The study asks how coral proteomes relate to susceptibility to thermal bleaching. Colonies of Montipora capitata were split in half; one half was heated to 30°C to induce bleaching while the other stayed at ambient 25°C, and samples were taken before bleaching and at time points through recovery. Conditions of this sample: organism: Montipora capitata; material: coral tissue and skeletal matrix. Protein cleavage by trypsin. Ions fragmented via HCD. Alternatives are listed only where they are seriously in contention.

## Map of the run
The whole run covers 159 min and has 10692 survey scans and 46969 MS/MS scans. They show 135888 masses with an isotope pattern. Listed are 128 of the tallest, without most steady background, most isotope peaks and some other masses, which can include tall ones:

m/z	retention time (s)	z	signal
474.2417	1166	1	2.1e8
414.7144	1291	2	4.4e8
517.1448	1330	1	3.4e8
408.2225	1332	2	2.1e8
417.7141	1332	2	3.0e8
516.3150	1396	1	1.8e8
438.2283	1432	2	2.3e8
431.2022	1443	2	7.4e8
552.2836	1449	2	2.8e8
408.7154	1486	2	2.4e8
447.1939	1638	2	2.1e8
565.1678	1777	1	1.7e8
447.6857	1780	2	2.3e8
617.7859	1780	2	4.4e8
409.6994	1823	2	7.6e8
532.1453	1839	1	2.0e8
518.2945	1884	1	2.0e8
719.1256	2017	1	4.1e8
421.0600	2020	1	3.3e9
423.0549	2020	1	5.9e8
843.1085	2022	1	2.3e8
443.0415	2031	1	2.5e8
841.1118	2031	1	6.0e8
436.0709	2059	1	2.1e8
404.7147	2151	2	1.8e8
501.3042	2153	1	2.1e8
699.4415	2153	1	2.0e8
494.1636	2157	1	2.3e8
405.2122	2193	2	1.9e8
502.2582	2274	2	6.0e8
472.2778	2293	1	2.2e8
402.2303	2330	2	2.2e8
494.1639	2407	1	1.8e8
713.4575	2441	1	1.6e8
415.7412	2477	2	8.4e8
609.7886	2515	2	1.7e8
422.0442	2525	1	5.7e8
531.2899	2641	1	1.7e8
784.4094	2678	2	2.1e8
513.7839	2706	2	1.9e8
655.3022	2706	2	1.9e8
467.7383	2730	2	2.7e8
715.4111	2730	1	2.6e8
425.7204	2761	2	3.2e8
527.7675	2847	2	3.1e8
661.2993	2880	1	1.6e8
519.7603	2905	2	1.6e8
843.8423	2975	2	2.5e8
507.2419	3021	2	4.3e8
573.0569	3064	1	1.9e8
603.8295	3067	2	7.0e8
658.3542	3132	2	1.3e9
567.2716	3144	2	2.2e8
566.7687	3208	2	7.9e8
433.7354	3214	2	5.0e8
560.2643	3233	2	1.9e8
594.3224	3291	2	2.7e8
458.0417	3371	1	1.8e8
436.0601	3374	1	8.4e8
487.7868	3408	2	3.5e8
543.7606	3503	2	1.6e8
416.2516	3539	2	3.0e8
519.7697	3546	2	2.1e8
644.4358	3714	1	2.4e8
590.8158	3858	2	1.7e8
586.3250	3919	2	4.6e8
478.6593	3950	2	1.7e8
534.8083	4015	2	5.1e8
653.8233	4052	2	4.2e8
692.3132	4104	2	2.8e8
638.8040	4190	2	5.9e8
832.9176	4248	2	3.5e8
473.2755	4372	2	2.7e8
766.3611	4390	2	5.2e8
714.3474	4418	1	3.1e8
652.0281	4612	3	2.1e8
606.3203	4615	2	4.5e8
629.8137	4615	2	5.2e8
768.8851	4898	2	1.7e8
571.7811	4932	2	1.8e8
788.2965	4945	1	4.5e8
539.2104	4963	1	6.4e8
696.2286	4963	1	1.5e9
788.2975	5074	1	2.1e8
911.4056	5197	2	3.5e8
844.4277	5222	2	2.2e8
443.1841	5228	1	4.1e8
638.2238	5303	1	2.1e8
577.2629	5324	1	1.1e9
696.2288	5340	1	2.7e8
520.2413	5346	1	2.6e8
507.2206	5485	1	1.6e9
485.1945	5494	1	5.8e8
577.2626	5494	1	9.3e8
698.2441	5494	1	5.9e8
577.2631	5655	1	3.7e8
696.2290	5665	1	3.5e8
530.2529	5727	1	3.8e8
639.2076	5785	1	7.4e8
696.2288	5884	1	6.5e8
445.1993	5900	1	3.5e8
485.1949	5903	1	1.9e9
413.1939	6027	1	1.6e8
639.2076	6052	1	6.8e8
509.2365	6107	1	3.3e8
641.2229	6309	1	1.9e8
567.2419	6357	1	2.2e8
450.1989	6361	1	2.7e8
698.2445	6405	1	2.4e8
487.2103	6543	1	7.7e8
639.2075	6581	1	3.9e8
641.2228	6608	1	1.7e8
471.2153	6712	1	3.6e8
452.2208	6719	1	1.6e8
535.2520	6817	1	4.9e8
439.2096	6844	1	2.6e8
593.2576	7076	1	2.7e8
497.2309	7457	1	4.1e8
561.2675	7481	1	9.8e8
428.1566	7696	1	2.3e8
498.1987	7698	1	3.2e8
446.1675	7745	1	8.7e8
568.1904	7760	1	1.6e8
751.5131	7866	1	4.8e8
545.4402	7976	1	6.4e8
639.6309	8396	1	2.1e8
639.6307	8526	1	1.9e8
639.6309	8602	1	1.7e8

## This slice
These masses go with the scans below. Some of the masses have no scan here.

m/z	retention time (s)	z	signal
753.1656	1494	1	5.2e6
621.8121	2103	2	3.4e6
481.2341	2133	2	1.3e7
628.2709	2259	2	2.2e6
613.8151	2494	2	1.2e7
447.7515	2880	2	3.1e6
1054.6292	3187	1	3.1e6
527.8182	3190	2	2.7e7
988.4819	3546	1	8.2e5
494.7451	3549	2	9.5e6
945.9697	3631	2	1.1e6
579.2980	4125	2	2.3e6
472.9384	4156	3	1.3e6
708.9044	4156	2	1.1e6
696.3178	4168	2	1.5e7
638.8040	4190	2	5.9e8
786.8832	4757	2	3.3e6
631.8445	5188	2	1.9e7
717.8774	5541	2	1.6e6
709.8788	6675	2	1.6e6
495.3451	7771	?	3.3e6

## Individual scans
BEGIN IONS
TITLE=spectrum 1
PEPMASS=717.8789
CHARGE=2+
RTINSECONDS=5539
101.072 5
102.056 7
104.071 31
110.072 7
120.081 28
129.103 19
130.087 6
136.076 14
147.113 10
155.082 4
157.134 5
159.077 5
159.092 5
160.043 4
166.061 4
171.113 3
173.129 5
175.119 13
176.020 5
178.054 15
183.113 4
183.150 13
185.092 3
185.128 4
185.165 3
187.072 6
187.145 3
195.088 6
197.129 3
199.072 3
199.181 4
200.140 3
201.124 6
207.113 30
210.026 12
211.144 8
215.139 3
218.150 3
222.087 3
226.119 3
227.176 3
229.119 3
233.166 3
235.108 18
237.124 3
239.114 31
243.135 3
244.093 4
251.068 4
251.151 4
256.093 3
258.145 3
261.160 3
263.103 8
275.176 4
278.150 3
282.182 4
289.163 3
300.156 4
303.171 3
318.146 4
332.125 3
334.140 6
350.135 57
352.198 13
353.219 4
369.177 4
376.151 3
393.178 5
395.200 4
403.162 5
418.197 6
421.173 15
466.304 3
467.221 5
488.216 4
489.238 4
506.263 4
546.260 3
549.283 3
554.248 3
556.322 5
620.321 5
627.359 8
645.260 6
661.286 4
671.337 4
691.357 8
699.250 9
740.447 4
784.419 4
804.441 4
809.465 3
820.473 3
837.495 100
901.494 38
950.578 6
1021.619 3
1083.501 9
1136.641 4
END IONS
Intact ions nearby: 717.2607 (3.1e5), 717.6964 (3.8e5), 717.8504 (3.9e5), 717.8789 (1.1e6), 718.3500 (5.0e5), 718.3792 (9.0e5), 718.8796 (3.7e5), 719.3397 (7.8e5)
Explained peaks:
y1 +R 175.119
y2 +N 289.163
y4 +LM(+15.99) 549.283
y5 +A 620.321
y6 +A 691.357
y7 +L 804.441
y8 +P 901.494
b2 +SF 235.108
b3 +D 350.135
b4 +A 421.173
y5-CH4SO 556.322
y6-CH4SO 627.359
y7-CH4SO 740.447
y8-CH4SO 837.495
y9-CH4SO 950.578
y10-CH4SO 1021.619
y11-CH4SO 1136.641
b3-H2O 332.125
b4-H2O 403.162
a2 207.113
a4 393.178
internal ALP 282.182
internal DAL 300.156
internal FDA 334.140
internal PLAA 353.219
internal PLAAL 466.304
imm F 120.081
Match: SFDALPLAALM(+15.99)NR
Estimated confidence: 0.99
Could also be: n/a

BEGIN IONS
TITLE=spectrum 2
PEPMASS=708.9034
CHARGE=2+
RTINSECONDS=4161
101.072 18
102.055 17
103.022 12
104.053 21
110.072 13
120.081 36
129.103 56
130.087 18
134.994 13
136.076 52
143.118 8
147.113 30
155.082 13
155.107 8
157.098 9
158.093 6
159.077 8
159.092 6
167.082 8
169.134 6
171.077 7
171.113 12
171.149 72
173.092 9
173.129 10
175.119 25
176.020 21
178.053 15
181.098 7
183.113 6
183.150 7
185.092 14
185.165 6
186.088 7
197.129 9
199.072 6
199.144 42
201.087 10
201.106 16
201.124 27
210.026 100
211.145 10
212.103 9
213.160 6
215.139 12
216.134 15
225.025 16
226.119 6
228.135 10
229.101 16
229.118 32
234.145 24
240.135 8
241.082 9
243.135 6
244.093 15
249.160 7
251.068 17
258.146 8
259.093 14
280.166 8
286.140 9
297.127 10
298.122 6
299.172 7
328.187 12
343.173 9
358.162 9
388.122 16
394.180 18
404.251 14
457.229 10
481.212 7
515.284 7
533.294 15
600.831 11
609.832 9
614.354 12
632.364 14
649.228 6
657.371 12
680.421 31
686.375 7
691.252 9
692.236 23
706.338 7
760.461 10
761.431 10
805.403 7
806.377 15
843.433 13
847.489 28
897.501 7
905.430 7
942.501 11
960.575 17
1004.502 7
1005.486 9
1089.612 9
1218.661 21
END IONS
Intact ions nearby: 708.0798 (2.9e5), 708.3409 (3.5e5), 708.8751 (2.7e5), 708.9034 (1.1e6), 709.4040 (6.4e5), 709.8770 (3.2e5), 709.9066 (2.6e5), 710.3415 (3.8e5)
Explained peaks:
y1 +K 147.113
y2 +S 234.145
y4 +GL 404.251
y5 +E 533.294
y6 +V 632.364
y7 +K 760.461
y8 +S 847.489
y9 +L 960.575
y10 +E 1089.612
y11 +E 1218.661
y11 2+ 609.832
b2 +VV 199.144
b3 +E 328.187
b4 +E 457.229
y1-H2O 129.103
y1-NH3 130.087
y2-H2O 216.134
y5-H2O 515.284
y6-H2O 614.354
y11-H2O 2+ 600.831
a2 171.149
internal GLS-H2O 240.135
internal GLS 258.146
internal VEG 286.140
internal VEE 358.162
imm E 102.055
Match: VVEELSKVEGLSK
Estimated confidence: 0.99
Could also be: n/a

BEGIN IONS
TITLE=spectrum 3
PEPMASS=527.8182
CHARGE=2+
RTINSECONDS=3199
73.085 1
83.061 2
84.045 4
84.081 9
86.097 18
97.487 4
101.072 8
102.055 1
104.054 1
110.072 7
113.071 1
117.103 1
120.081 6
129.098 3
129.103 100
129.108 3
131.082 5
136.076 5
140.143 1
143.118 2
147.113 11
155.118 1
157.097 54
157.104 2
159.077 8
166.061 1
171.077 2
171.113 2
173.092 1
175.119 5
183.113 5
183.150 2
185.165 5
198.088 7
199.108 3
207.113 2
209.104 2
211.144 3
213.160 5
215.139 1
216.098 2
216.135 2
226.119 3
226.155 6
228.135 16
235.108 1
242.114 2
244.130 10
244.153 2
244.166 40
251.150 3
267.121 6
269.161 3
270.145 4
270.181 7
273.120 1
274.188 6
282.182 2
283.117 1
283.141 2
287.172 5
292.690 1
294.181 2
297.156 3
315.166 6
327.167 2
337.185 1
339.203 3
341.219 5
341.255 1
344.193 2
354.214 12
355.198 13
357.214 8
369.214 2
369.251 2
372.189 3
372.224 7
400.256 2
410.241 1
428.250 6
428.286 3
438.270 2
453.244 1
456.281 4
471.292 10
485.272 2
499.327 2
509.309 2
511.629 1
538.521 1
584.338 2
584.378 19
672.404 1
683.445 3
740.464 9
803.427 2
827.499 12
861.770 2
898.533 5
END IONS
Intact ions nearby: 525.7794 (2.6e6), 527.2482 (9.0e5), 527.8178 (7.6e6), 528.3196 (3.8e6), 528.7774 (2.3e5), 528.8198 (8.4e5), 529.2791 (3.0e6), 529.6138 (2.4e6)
Explained peaks:
y1 +K 147.113
y2 +P 244.166
y3 +Q 372.224
y4 +V 471.292
y5 +L 584.378
y5 2+ 292.690
y6 +V 683.445
y7 +G 740.464
y8 +S 827.499
y9 +A 898.533
b2 +GV 157.097
b3 +A 228.135
b4 +S 315.166
b5 +G 372.189
b7 +VL 584.338
y2-H2O 226.155
y3-H2O 354.214
y3-NH3 355.198
b4-H2O 297.156
b6-H2O 453.244
a2 129.103
a4 287.172
a5 344.193
internal AS-CO 131.082
internal VA-CO 143.118
internal AS 159.077
internal VA 171.113
internal VL-CO 185.165
internal ASG-H2O 198.088
internal VL 213.160
internal ASG 216.098
internal QP 226.119
internal SGV 244.130
internal GVL 270.181
internal LVQ 341.219
internal SGVL 357.214
internal GVLV 369.251
internal LVQP 438.270
imm Q-NH3 84.045
imm K-NH3 84.081
imm L/I 86.097
imm Q 101.072
Match: GVASGVLVQPK
Estimated confidence: 0.99
Could also be: n/a

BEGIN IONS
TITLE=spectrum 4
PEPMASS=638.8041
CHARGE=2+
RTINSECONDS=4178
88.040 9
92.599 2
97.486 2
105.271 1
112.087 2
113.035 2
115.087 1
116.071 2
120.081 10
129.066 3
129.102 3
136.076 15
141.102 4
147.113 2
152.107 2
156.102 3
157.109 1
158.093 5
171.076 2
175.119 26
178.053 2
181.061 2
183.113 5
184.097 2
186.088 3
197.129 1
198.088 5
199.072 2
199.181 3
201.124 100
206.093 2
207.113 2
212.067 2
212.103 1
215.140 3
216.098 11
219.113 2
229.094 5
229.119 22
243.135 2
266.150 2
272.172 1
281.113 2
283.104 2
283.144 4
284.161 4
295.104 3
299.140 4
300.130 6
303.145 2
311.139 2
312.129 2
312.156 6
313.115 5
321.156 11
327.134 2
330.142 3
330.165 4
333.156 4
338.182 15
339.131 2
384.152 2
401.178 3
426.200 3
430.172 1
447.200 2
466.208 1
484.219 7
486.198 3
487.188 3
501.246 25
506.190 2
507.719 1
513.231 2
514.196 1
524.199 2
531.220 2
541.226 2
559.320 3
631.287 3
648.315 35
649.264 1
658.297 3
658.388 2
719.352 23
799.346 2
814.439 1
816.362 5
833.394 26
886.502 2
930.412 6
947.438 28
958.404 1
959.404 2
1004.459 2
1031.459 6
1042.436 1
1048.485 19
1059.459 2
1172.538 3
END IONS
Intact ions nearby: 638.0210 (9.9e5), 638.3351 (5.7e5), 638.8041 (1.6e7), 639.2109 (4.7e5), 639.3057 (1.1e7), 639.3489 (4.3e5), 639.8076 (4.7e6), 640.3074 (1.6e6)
Explained peaks:
y1 +R 175.119
y2 +Y 338.182
y3 +Y 501.246
y4 +F 648.315
y5 +A 719.352
y6 +N 833.394
y7 +N 947.438
y8 +T 1048.485
b2 +DL 229.119
b3 +T 330.165
y1-H2O 157.109
y1-NH3 158.093
y2-NH3 321.156
y3-NH3 484.219
y4-NH3 631.287
y6-NH3 816.362
y7-NH3 930.412
y8-NH3 1031.459
b3-H2O 312.156
b4-H2O 426.200
b5-NH3 541.226
a1 88.040
a2 201.124
internal NA 186.088
internal LT-H2O 197.129
internal TN-H2O 198.088
internal LT 215.140
internal TN 216.098
internal AF 219.113
internal NN 229.094
internal FY-CO 283.144
internal YY-CO 299.140
internal NNA 300.130
internal FY 311.139
internal TNN-H2O 312.129
internal YY 327.134
internal TNN 330.142
internal NAF 333.156
internal TNNA 401.178
internal NNAF 447.200
imm R-NH3 112.087
imm F 120.081
imm Y 136.076
Match: DLTNNAFYYR
Estimated confidence: 0.99
Could also be: n/a

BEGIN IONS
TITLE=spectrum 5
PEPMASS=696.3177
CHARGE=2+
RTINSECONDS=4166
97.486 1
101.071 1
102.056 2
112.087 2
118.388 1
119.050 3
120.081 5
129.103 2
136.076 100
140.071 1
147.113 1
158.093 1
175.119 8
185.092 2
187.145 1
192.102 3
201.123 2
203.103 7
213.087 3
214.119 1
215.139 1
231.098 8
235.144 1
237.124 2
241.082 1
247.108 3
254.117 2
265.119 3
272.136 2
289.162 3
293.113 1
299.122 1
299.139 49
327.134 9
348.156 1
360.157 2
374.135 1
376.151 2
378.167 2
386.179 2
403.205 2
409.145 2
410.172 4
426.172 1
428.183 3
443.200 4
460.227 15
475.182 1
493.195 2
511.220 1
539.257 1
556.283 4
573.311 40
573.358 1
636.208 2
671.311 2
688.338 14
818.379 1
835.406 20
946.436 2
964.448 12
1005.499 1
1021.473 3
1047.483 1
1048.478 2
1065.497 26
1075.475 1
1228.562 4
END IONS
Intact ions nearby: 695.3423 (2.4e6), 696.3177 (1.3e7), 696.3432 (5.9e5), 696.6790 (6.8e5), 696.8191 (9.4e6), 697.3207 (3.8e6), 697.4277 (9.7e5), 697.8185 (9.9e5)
Explained peaks:
y1 +R 175.119
y2 +N 289.162
y3 +N 403.205
y4 +G 460.227
y5 +L 573.311
y6 +D 688.338
y7 +F 835.406
y8 +E 964.448
y9 +T 1065.497
y10 +Y 1228.562
b2 +YY 327.134
b3 +T 428.183
y1-NH3 158.093
y2-NH3 272.136
y3-NH3 386.179
y4-NH3 443.200
y5-NH3 556.283
y6-NH3 671.311
y7-NH3 818.379
y8-H2O 946.436
y9-H2O 1047.483
y9-NH3 1048.478
b3-H2O 410.172
a2 299.139
internal TE-CO 203.103
internal TE-H2O 213.087
internal TE 231.098
internal YT-CO 237.124
internal YT-H2O 247.108
internal YT 265.119
internal TEF-H2O 360.157
internal TEF 378.167
internal TEFD 493.195
imm E 102.056
imm R-NH3 112.087
imm F 120.081
imm Y 136.076
Match: YYTEFDLGNNR
Estimated confidence: 0.99
Could also be: n/a

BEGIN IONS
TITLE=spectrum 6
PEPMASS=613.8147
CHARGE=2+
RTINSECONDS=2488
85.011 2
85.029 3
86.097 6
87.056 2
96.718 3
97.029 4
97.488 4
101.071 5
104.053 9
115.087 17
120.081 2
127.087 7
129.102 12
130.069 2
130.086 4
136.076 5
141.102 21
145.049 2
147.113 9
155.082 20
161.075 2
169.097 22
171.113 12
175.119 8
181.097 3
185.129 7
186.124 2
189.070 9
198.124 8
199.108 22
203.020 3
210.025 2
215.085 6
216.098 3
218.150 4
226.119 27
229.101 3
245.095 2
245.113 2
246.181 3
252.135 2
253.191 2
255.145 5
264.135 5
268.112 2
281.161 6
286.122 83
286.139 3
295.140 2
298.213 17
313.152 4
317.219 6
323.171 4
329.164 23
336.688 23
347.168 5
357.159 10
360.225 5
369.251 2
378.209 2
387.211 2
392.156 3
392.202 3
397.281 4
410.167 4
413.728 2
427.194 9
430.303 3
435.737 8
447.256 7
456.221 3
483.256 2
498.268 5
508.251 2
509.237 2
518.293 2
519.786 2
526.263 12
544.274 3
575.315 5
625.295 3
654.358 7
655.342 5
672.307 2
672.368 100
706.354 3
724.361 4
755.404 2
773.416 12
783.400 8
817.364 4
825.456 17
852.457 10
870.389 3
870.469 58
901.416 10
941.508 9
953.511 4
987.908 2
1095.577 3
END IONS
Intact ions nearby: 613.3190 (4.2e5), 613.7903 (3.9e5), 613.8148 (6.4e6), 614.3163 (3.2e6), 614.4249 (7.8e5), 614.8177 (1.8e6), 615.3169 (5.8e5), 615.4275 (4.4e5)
Explained peaks:
y1 +K 147.113
y2 +V 246.181
y3 +N 360.225
y4 +S 447.256
y8 773.416
y8 2+ 387.211
y9 +P 870.469
y9 2+ 435.737
y10 +A 941.508
y11 2+ +P 519.786
y12 +G 1095.577
b2 +MG 189.070
b3 +P 286.122
b4 +A 357.159
y1-H2O 129.102
y1-NH3 130.086
y8-H2O 755.404
y8-H2O 2+ 378.209
y9-H2O 852.457
b3-H2O 268.112
a2 161.075
a4 329.164
internal GPA 226.119
internal GPAP 323.171
imm N 87.056
imm M 104.053
Match: MGPAPAPGTSNVK
Estimated confidence: 0.99
Could also be: n/a

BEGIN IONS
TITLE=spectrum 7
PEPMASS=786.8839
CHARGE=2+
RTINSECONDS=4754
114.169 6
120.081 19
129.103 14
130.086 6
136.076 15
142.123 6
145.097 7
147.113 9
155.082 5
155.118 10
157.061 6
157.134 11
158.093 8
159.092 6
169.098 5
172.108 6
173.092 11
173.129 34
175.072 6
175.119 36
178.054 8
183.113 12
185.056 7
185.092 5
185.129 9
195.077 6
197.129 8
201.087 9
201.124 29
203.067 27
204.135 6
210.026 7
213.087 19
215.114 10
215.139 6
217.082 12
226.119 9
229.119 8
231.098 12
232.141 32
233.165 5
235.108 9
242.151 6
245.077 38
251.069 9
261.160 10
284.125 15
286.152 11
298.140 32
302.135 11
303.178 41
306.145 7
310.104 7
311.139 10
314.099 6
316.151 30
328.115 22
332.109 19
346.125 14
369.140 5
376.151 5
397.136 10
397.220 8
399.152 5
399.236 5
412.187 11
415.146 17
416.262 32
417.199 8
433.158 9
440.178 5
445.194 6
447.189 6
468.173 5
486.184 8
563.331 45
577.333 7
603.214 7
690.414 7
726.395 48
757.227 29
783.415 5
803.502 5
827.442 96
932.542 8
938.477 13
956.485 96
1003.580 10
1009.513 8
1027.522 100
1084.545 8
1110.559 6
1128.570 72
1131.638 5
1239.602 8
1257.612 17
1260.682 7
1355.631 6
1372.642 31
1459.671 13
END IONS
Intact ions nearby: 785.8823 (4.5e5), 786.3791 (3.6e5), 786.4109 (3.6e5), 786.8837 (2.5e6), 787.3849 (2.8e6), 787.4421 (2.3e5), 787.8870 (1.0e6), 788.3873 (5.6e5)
Explained peaks:
y1 +R 175.119
y2 +G 232.141
y3 +A 303.178
y4 +L 416.262
y5 +F 563.331
y6 +Y 726.395
y7 +T 827.442
y8 +E 956.485
y9 +A 1027.522
y10 +T 1128.570
y11 +E 1257.612
y12 +D 1372.642
y13 +S 1459.671
b2 +LS 201.124
b3 +D 316.151
b4 +E 445.194
y1-NH3 158.093
y2-NH3 215.114
y3-NH3 286.152
y4-NH3 399.236
y8-H2O 938.477
y9-H2O 1009.513
y10-H2O 1110.559
y11-H2O 1239.602
b2-H2O 183.113
b3-H2O 298.140
a2 173.129
a4 417.199
internal TA-CO 145.097
internal TA-H2O 155.082
internal LA-CO 157.134
internal TA 173.092
internal SD-CO 175.072
internal SD-H2O 185.056
internal LA 185.129
internal AE 201.087
internal SD 203.067
internal ET-H2O 213.087
internal DE-CO 217.082
internal ET 231.098
internal FL-CO 233.165
internal LAG 242.151
internal DE 245.077
internal FL 261.160
internal ETA-H2O 284.125
internal ETA 302.135
internal YF 311.139
internal SDE-H2O 314.099
internal DET-H2O 328.115
internal SDE 332.109
internal DET 346.125
internal TYF 412.187
internal SDET 433.158
imm F 120.081
imm Y 136.076
Match: LSDETAETYFLAGR
Estimated confidence: 0.99
Could also be: n/a

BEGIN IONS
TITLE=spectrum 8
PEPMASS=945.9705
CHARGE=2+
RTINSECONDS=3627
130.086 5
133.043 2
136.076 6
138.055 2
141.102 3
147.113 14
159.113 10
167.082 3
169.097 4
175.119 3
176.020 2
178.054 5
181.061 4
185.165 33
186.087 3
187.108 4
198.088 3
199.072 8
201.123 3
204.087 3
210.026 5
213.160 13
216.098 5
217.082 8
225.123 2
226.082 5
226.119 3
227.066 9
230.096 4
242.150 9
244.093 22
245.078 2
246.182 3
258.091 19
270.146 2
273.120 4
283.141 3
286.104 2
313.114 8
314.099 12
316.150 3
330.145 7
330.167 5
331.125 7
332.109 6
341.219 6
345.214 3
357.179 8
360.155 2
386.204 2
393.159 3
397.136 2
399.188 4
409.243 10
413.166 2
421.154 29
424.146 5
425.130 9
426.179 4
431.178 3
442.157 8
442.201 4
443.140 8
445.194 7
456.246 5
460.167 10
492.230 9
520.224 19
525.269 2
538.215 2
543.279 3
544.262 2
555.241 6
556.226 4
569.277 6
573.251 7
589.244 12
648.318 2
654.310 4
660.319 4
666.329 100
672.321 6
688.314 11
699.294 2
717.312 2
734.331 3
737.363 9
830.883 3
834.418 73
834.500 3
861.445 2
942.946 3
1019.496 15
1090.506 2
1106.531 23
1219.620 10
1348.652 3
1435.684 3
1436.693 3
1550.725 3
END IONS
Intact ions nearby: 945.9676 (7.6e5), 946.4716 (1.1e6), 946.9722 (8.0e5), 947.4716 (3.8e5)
Explained peaks: nothing assigned
Match: unassigned

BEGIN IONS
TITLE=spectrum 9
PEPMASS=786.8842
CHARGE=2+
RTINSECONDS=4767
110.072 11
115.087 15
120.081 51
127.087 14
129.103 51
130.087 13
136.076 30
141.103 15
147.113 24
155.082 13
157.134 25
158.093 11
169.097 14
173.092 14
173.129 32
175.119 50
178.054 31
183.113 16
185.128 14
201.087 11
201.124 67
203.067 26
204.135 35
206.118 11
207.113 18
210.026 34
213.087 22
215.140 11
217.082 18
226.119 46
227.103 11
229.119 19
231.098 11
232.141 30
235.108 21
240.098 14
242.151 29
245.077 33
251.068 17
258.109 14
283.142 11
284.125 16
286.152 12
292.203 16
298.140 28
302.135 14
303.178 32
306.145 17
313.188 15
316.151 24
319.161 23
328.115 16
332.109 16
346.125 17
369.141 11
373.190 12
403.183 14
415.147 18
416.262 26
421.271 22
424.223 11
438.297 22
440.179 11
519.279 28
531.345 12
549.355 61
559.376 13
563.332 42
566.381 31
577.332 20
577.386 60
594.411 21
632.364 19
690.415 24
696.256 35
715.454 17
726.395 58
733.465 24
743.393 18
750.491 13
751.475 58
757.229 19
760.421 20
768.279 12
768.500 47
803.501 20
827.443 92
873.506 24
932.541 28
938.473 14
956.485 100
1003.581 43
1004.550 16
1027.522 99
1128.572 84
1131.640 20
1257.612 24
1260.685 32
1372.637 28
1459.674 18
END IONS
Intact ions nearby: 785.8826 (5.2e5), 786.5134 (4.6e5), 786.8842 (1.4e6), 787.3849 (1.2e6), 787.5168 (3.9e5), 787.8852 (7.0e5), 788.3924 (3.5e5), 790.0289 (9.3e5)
The same precursor as scan 7 and at about the same time. The peaks in common include scan 7's y6, y7, y8, y9, y10, y11, y12 and y13.
Explained peaks:
y1 +R 175.119
y2 +G 232.141
y3 +A 303.178
y4 +L 416.262
y5 +F 563.332
y6 +Y 726.395
y7 +T 827.443
y8 +E 956.485
y9 +A 1027.522
y10 +T 1128.572
y11 +E 1257.612
y12 +D 1372.637
y13 +S 1459.674
b2 +LS 201.124
b3 +D 316.151
y1-NH3 158.093
y3-NH3 286.152
y8-H2O 938.473
b2-H2O 183.113
b3-H2O 298.140
a2 173.129
internal LAG 242.151
internal ETA-H2O 284.125
internal ETA 302.135
internal DET-H2O 328.115
internal SDE 332.109
internal DET 346.125
internal TAET 403.183
internal YFL 424.223
imm F 120.081
imm Y 136.076
Match: LSDETAETYFLAGR
Estimated confidence: 0.99
Could also be: n/a

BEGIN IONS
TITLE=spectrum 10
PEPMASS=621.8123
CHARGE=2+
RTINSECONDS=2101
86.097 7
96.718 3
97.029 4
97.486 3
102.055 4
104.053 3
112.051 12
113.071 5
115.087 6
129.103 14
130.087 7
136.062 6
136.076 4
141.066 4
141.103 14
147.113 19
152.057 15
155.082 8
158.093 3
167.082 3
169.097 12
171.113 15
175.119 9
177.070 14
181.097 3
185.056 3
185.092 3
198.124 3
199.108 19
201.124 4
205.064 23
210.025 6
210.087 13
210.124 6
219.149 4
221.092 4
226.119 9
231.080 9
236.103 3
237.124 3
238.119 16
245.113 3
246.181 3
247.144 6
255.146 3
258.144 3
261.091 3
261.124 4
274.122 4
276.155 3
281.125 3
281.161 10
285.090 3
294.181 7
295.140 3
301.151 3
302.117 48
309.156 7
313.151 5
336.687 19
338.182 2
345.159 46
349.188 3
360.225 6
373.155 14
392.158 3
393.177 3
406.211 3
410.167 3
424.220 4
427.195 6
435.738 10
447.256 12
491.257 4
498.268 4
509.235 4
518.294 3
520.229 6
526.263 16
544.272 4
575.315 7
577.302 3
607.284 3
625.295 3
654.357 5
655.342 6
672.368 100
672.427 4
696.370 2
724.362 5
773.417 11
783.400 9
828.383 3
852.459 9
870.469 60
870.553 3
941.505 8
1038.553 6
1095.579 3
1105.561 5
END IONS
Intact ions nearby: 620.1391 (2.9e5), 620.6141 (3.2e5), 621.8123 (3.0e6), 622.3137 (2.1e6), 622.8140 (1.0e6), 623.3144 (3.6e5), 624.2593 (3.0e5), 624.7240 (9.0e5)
Relative to scan 6, this peptide measures about 16.00 Da heavier. The peaks in common include scan 6's y2, y3, y4, y8, y9, y9 2+, y10 and y12. Shifted by that mass: that scan's b2 to 205.064, b3 to 302.117, b4 to 373.155.
Explained peaks:
y1 +K 147.113
y2 +V 246.181
y3 +N 360.225
y4 +S 447.256
y8 773.417
y9 +P 870.469
y9 2+ 435.738
y10 +A 941.505
y11 +P 1038.553
y12 +G 1095.579
b2 +M(+15.99)G 205.064
b3 +P 302.117
b4 +A 373.155
y1-H2O 129.103
y1-NH3 130.087
y9-H2O 852.459
b2-CH4SO 141.066
b3-CH4SO 238.119
b4-CH4SO 309.156
b5-CH4SO 406.211
a2 177.070
a3 274.122
a4 345.159
internal GPA 226.119
internal SNV 301.151
internal PAPGT 424.220
imm M 104.053
Match: M(+15.99)GPAPAPGTSNVK
Estimated confidence: 0.99
Could also be: n/a

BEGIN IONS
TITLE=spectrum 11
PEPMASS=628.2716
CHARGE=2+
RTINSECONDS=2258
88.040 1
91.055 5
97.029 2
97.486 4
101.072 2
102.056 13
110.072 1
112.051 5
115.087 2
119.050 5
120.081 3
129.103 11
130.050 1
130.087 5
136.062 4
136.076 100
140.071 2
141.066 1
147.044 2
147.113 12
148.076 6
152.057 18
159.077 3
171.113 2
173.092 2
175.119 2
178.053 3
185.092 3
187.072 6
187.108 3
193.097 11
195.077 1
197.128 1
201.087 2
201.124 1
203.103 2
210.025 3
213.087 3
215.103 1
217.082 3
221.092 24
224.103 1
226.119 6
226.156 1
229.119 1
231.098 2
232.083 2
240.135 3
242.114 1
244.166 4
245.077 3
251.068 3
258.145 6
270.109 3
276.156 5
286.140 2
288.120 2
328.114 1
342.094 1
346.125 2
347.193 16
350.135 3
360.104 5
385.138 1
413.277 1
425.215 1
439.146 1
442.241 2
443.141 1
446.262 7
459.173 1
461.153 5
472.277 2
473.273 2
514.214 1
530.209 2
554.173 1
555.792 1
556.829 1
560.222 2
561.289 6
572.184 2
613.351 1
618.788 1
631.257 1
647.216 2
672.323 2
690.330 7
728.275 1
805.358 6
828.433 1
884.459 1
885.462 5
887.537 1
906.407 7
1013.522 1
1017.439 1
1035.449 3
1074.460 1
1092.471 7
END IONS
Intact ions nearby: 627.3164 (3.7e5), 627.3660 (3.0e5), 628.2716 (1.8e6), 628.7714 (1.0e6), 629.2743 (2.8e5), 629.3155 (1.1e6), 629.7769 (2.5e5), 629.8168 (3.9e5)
Explained peaks:
y1 +K 147.113
y2 +E 276.156
y3 +A 347.193
y4 +V 446.262
y5 +D 561.289
y6 +E 690.330
y7 +D 805.358
y8 +T 906.407
y9 +E 1035.449
y10 +G 1092.471
b2 +YG 221.092
b3 +E 350.135
y1-H2O 129.103
y1-NH3 130.087
y2-H2O 258.145
y6-H2O 672.323
y9-H2O 1017.439
y10-H2O 1074.460
a2 193.097
internal GE-CO 159.077
internal VA 171.113
internal AE-CO 173.092
internal GE 187.072
internal DV-CO 187.108
internal AE 201.087
internal ET-CO 203.103
internal ET-H2O 213.087
internal DV 215.103
internal TD 217.082
internal ET 231.098
internal DE 245.077
internal GET-H2O 270.109
internal DVA 286.140
internal GET 288.120
internal ETD-H2O 328.114
internal DED-H2O 342.094
internal ETD 346.125
internal DED 360.104
internal DEDV 459.173
internal TDED 461.153
imm D 88.040
imm E 102.056
imm Y 136.076
Match: YGETDEDVAEK
Estimated confidence: 0.99
Could also be: n/a

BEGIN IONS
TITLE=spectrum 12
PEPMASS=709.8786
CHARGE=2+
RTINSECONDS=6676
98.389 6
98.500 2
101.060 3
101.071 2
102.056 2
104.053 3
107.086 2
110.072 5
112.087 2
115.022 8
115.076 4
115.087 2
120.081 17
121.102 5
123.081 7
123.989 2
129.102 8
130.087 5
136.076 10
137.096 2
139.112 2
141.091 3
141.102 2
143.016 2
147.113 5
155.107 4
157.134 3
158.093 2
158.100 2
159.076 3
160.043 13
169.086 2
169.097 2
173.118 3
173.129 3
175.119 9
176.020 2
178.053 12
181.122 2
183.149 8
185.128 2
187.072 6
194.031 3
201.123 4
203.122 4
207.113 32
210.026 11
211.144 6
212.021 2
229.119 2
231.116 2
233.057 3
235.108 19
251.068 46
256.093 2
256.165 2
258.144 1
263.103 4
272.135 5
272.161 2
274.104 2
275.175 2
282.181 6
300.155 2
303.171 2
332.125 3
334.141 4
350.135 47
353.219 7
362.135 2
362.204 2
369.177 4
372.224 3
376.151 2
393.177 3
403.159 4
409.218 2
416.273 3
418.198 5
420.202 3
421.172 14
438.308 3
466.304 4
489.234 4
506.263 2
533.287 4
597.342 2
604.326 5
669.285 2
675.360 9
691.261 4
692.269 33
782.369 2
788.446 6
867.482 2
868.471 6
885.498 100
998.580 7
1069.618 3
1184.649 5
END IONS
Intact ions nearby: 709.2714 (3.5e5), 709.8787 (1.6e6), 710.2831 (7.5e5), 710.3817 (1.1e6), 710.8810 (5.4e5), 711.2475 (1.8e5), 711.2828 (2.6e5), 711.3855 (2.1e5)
Compared with scan 1, this peptide measures about 16.00 Da lighter. Recurring here: scan 1's b2, b3, b4 and y1. Shifted by that mass: that scan's y4 to 533.287, y5 to 604.326, y6 to 675.360, y7 to 788.446, y8 to 885.498.
Explained peaks:
y1 +R 175.119
y3 +MN 420.202
y4 +L 533.287
y5 +A 604.326
y6 +A 675.360
y7 +L 788.446
y8 +P 885.498
y9 +L 998.580
y10 +A 1069.618
y11 +D 1184.649
b2 +SF 235.108
b3 +D 350.135
b4 +A 421.172
y1-NH3 158.093
y2-NH3 272.135
b3-H2O 332.125
b4-H2O 403.159
a2 207.113
a4 393.177
internal AL-CO 157.134
internal DA-CO 159.076
internal LP-CO 183.149
internal AL 185.128
internal DA 187.072
internal LP 211.144
internal LAA 256.165
internal FD 263.103
internal ALP 282.181
internal DAL 300.155
internal FDA 334.141
internal PLAA 353.219
internal PLAAL 466.304
internal PLAALM 597.342
imm M 104.053
imm R-NH3 112.087
imm F 120.081
Match: SFDALPLAALMNR
Estimated confidence: 0.99
Could also be: n/a

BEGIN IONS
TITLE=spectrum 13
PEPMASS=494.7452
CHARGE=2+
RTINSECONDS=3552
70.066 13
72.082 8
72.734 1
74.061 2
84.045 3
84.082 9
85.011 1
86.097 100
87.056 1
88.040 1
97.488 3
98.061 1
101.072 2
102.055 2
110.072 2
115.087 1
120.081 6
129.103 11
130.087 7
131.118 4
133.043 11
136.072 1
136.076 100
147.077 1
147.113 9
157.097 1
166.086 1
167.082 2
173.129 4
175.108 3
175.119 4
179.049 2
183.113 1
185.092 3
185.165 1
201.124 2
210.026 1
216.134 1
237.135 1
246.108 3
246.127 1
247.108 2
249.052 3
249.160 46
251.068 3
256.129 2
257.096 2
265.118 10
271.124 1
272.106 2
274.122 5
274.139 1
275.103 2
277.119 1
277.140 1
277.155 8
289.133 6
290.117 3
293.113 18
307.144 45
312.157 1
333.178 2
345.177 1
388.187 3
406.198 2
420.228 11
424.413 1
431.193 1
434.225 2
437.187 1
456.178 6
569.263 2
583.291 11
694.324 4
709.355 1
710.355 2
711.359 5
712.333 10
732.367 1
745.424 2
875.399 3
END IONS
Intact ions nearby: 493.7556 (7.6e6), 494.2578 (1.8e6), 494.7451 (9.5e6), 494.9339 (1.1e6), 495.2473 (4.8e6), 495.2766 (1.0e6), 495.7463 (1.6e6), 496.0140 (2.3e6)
Explained peaks:
y1 +K 147.113
y2 +C(+57.02) 307.144
y3 +L 420.228
y4 +Y 583.291
y5 +E 712.333
y6 +Y 875.399
b2 +LY 277.155
b3 +E 406.198
b4 +Y 569.263
y1-H2O 129.103
y1-NH3 130.087
y2-H2O 289.133
y2-NH3 290.117
y5-H2O 694.324
b3-H2O 388.187
a2 249.160
internal LC(+57.02)-CO 246.127
internal YE-CO 265.118
internal LC(+57.02) 274.122
internal YE-H2O 275.103
internal YE 293.113
internal YLC(+57.02) 437.187
internal YEY 456.178
imm E-H2O 84.045
imm K-NH3 84.082
imm L/I 86.097
imm E 102.055
imm C(cam) 133.043
imm Y 136.076
Match: LYEYLC(+57.02)K
Estimated confidence: 0.99
Could also be: n/a

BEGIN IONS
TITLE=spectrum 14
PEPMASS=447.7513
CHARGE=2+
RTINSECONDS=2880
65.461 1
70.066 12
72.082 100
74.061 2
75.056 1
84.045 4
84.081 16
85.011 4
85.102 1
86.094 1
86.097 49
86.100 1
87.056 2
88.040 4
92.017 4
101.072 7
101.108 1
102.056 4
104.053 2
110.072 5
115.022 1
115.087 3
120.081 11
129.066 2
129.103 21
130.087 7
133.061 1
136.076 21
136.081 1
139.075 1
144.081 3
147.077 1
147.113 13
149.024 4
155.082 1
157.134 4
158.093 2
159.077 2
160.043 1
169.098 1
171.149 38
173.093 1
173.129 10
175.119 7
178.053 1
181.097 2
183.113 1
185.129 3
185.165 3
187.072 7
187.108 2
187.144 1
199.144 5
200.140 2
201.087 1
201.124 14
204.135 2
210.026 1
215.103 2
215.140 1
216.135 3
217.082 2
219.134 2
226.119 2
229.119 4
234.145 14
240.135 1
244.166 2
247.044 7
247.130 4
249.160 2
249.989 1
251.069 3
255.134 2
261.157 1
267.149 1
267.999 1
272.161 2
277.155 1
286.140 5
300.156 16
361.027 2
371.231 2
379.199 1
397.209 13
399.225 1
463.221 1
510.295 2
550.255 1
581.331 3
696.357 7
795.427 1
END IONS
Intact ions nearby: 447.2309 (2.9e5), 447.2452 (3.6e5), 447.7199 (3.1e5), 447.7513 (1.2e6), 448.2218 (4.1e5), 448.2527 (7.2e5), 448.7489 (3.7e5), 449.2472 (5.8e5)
Explained peaks:
y1 +K 147.113
y2 +S 234.145
y3 +Y 397.209
y4 +L 510.295
y5 +A 581.331
y6 +D 696.357
y7 +V 795.427
b2 +VV 199.144
y1-H2O 129.103
y1-NH3 130.087
y2-H2O 216.135
y3-H2O 379.199
a2 171.149
internal AL-CO 157.134
internal DA-CO 159.077
internal AL 185.129
internal DA 187.072
internal VD-CO 187.108
internal VD 215.103
internal LY-CO 249.160
internal LY 277.155
internal VDA 286.140
internal DAL 300.156
internal VDAL 399.225
internal DALY 463.221
imm V 72.082
imm K-NH3 84.081
imm L/I 86.097
imm D 88.040
imm K 101.108
imm Y 136.076
Match: VVDALYSK
Estimated confidence: 0.99
Could also be: n/a

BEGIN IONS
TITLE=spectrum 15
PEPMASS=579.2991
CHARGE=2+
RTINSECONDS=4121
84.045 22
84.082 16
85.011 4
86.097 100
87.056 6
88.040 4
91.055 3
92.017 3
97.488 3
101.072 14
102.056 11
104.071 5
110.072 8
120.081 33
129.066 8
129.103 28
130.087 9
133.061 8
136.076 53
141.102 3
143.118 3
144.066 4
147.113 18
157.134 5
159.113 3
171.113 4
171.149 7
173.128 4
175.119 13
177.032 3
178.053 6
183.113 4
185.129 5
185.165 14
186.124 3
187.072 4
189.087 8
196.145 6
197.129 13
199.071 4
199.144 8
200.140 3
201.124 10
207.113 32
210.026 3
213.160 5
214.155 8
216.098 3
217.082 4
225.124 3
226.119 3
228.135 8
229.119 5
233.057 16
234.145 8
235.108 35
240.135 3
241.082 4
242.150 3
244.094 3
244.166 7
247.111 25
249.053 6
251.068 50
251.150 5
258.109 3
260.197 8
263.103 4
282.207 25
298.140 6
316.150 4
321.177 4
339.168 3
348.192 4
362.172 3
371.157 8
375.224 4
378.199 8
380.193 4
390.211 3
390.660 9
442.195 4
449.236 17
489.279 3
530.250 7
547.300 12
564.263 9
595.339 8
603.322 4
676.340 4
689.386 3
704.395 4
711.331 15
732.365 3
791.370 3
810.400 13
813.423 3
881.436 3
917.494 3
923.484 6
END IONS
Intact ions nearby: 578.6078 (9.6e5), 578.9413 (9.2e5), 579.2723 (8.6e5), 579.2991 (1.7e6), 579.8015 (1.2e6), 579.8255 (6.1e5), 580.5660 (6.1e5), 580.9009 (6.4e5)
Explained peaks:
y1 +K 147.113
y2 +S 234.145
y3 +S 321.177
y4 +G 378.199
y5 +A 449.236
y5 2+ 225.124
y6 +D 564.263
y7 +F 711.331
y8 +V 810.400
y9 +I 923.484
b2 +YA 235.108
b3 +I 348.192
y1-H2O 129.103
y1-NH3 130.087
a2 207.113
internal AGS 216.098
internal DAG 244.094
internal VFD 362.172
imm K-NH3 84.082
imm L/I 86.097
imm D 88.040
imm F 120.081
imm Y 136.076
Match: YAIVFDAGSSK
Estimated confidence: 0.99
Could also be: n/a

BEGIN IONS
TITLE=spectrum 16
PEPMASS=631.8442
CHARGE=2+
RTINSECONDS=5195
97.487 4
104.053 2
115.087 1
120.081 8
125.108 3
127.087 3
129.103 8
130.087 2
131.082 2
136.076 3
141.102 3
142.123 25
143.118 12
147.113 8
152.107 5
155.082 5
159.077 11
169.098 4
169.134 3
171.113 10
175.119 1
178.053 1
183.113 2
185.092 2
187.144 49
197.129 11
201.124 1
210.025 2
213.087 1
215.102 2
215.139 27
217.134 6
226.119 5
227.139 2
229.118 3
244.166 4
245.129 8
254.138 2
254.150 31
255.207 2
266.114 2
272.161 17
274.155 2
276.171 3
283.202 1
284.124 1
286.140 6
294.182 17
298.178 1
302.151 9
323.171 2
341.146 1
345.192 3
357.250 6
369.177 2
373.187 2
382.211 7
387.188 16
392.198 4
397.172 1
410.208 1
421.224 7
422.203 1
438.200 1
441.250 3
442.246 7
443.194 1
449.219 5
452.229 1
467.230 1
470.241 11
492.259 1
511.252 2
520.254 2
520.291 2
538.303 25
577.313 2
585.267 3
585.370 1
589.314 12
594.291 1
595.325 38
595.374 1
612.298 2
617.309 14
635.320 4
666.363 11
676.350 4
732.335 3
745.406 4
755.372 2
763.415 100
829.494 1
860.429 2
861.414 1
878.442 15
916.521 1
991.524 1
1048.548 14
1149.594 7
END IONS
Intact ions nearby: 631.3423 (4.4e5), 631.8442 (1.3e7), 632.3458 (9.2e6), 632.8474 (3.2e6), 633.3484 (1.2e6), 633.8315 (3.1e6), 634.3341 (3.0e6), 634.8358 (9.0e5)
Explained peaks:
y1 +K 147.113
y2 +F 294.182
y3 +F 441.250
y4 +P 538.303
y5 +G 595.325
y6 +A 666.363
y7 +P 763.415
y7 2+ 382.211
y8 +D 878.442
y9 +L 991.524
y10 +G 1048.548
y11 +T 1149.594
b2 +IT 215.139
b3 +G 272.161
y1-H2O 129.103
y1-NH3 130.087
y2-H2O 276.171
y4-H2O 520.291
y8-H2O 860.429
y8-NH3 861.414
b2-H2O 197.129
b3-H2O 254.150
a2 187.144
a3 244.166
internal GP-CO 127.087
internal TG-CO 131.082
internal PA-CO 141.102
internal GL-CO 143.118
internal GP 155.082
internal TG 159.077
internal PA 169.098
internal GL 171.113
internal DP-CO 185.092
internal LD-CO 201.124
internal DP 213.087
internal PF-CO 217.134
internal PAG 226.119
internal LD 229.118
internal PF 245.129
internal DPA 284.124
internal GLD 286.140
internal GPF 302.151
internal PAGP 323.171
internal DPAG 341.146
internal AGPF 373.187
internal TGLD 387.188
internal PFF 392.198
internal GPFF 449.219
internal PAGPF 470.241
internal PAGPFF 617.309
imm F 120.081
Match: ITGLDPAGPFFK
Estimated confidence: 0.99
Could also be: n/a

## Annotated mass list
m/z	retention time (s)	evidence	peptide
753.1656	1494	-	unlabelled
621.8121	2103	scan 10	M(+15.99)GPAPAPGTSNVK
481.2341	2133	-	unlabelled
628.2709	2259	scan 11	YGETDEDVAEK
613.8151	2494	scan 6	MGPAPAPGTSNVK
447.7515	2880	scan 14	VVDALYSK
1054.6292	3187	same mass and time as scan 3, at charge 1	GVASGVLVQPK
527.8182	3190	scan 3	GVASGVLVQPK
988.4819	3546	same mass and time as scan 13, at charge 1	LYEYLC(+57.02)K
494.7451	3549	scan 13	LYEYLC(+57.02)K
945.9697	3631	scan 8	unlabelled
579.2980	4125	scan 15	YAIVFDAGSSK
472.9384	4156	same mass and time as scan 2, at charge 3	VVEELSKVEGLSK
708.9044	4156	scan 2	VVEELSKVEGLSK
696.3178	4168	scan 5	YYTEFDLGNNR
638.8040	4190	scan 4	DLTNNAFYYR
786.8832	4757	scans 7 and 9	LSDETAETYFLAGR
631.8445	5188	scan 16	ITGLDPAGPFFK
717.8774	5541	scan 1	SFDALPLAALM(+15.99)NR
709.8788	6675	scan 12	SFDALPLAALMNR
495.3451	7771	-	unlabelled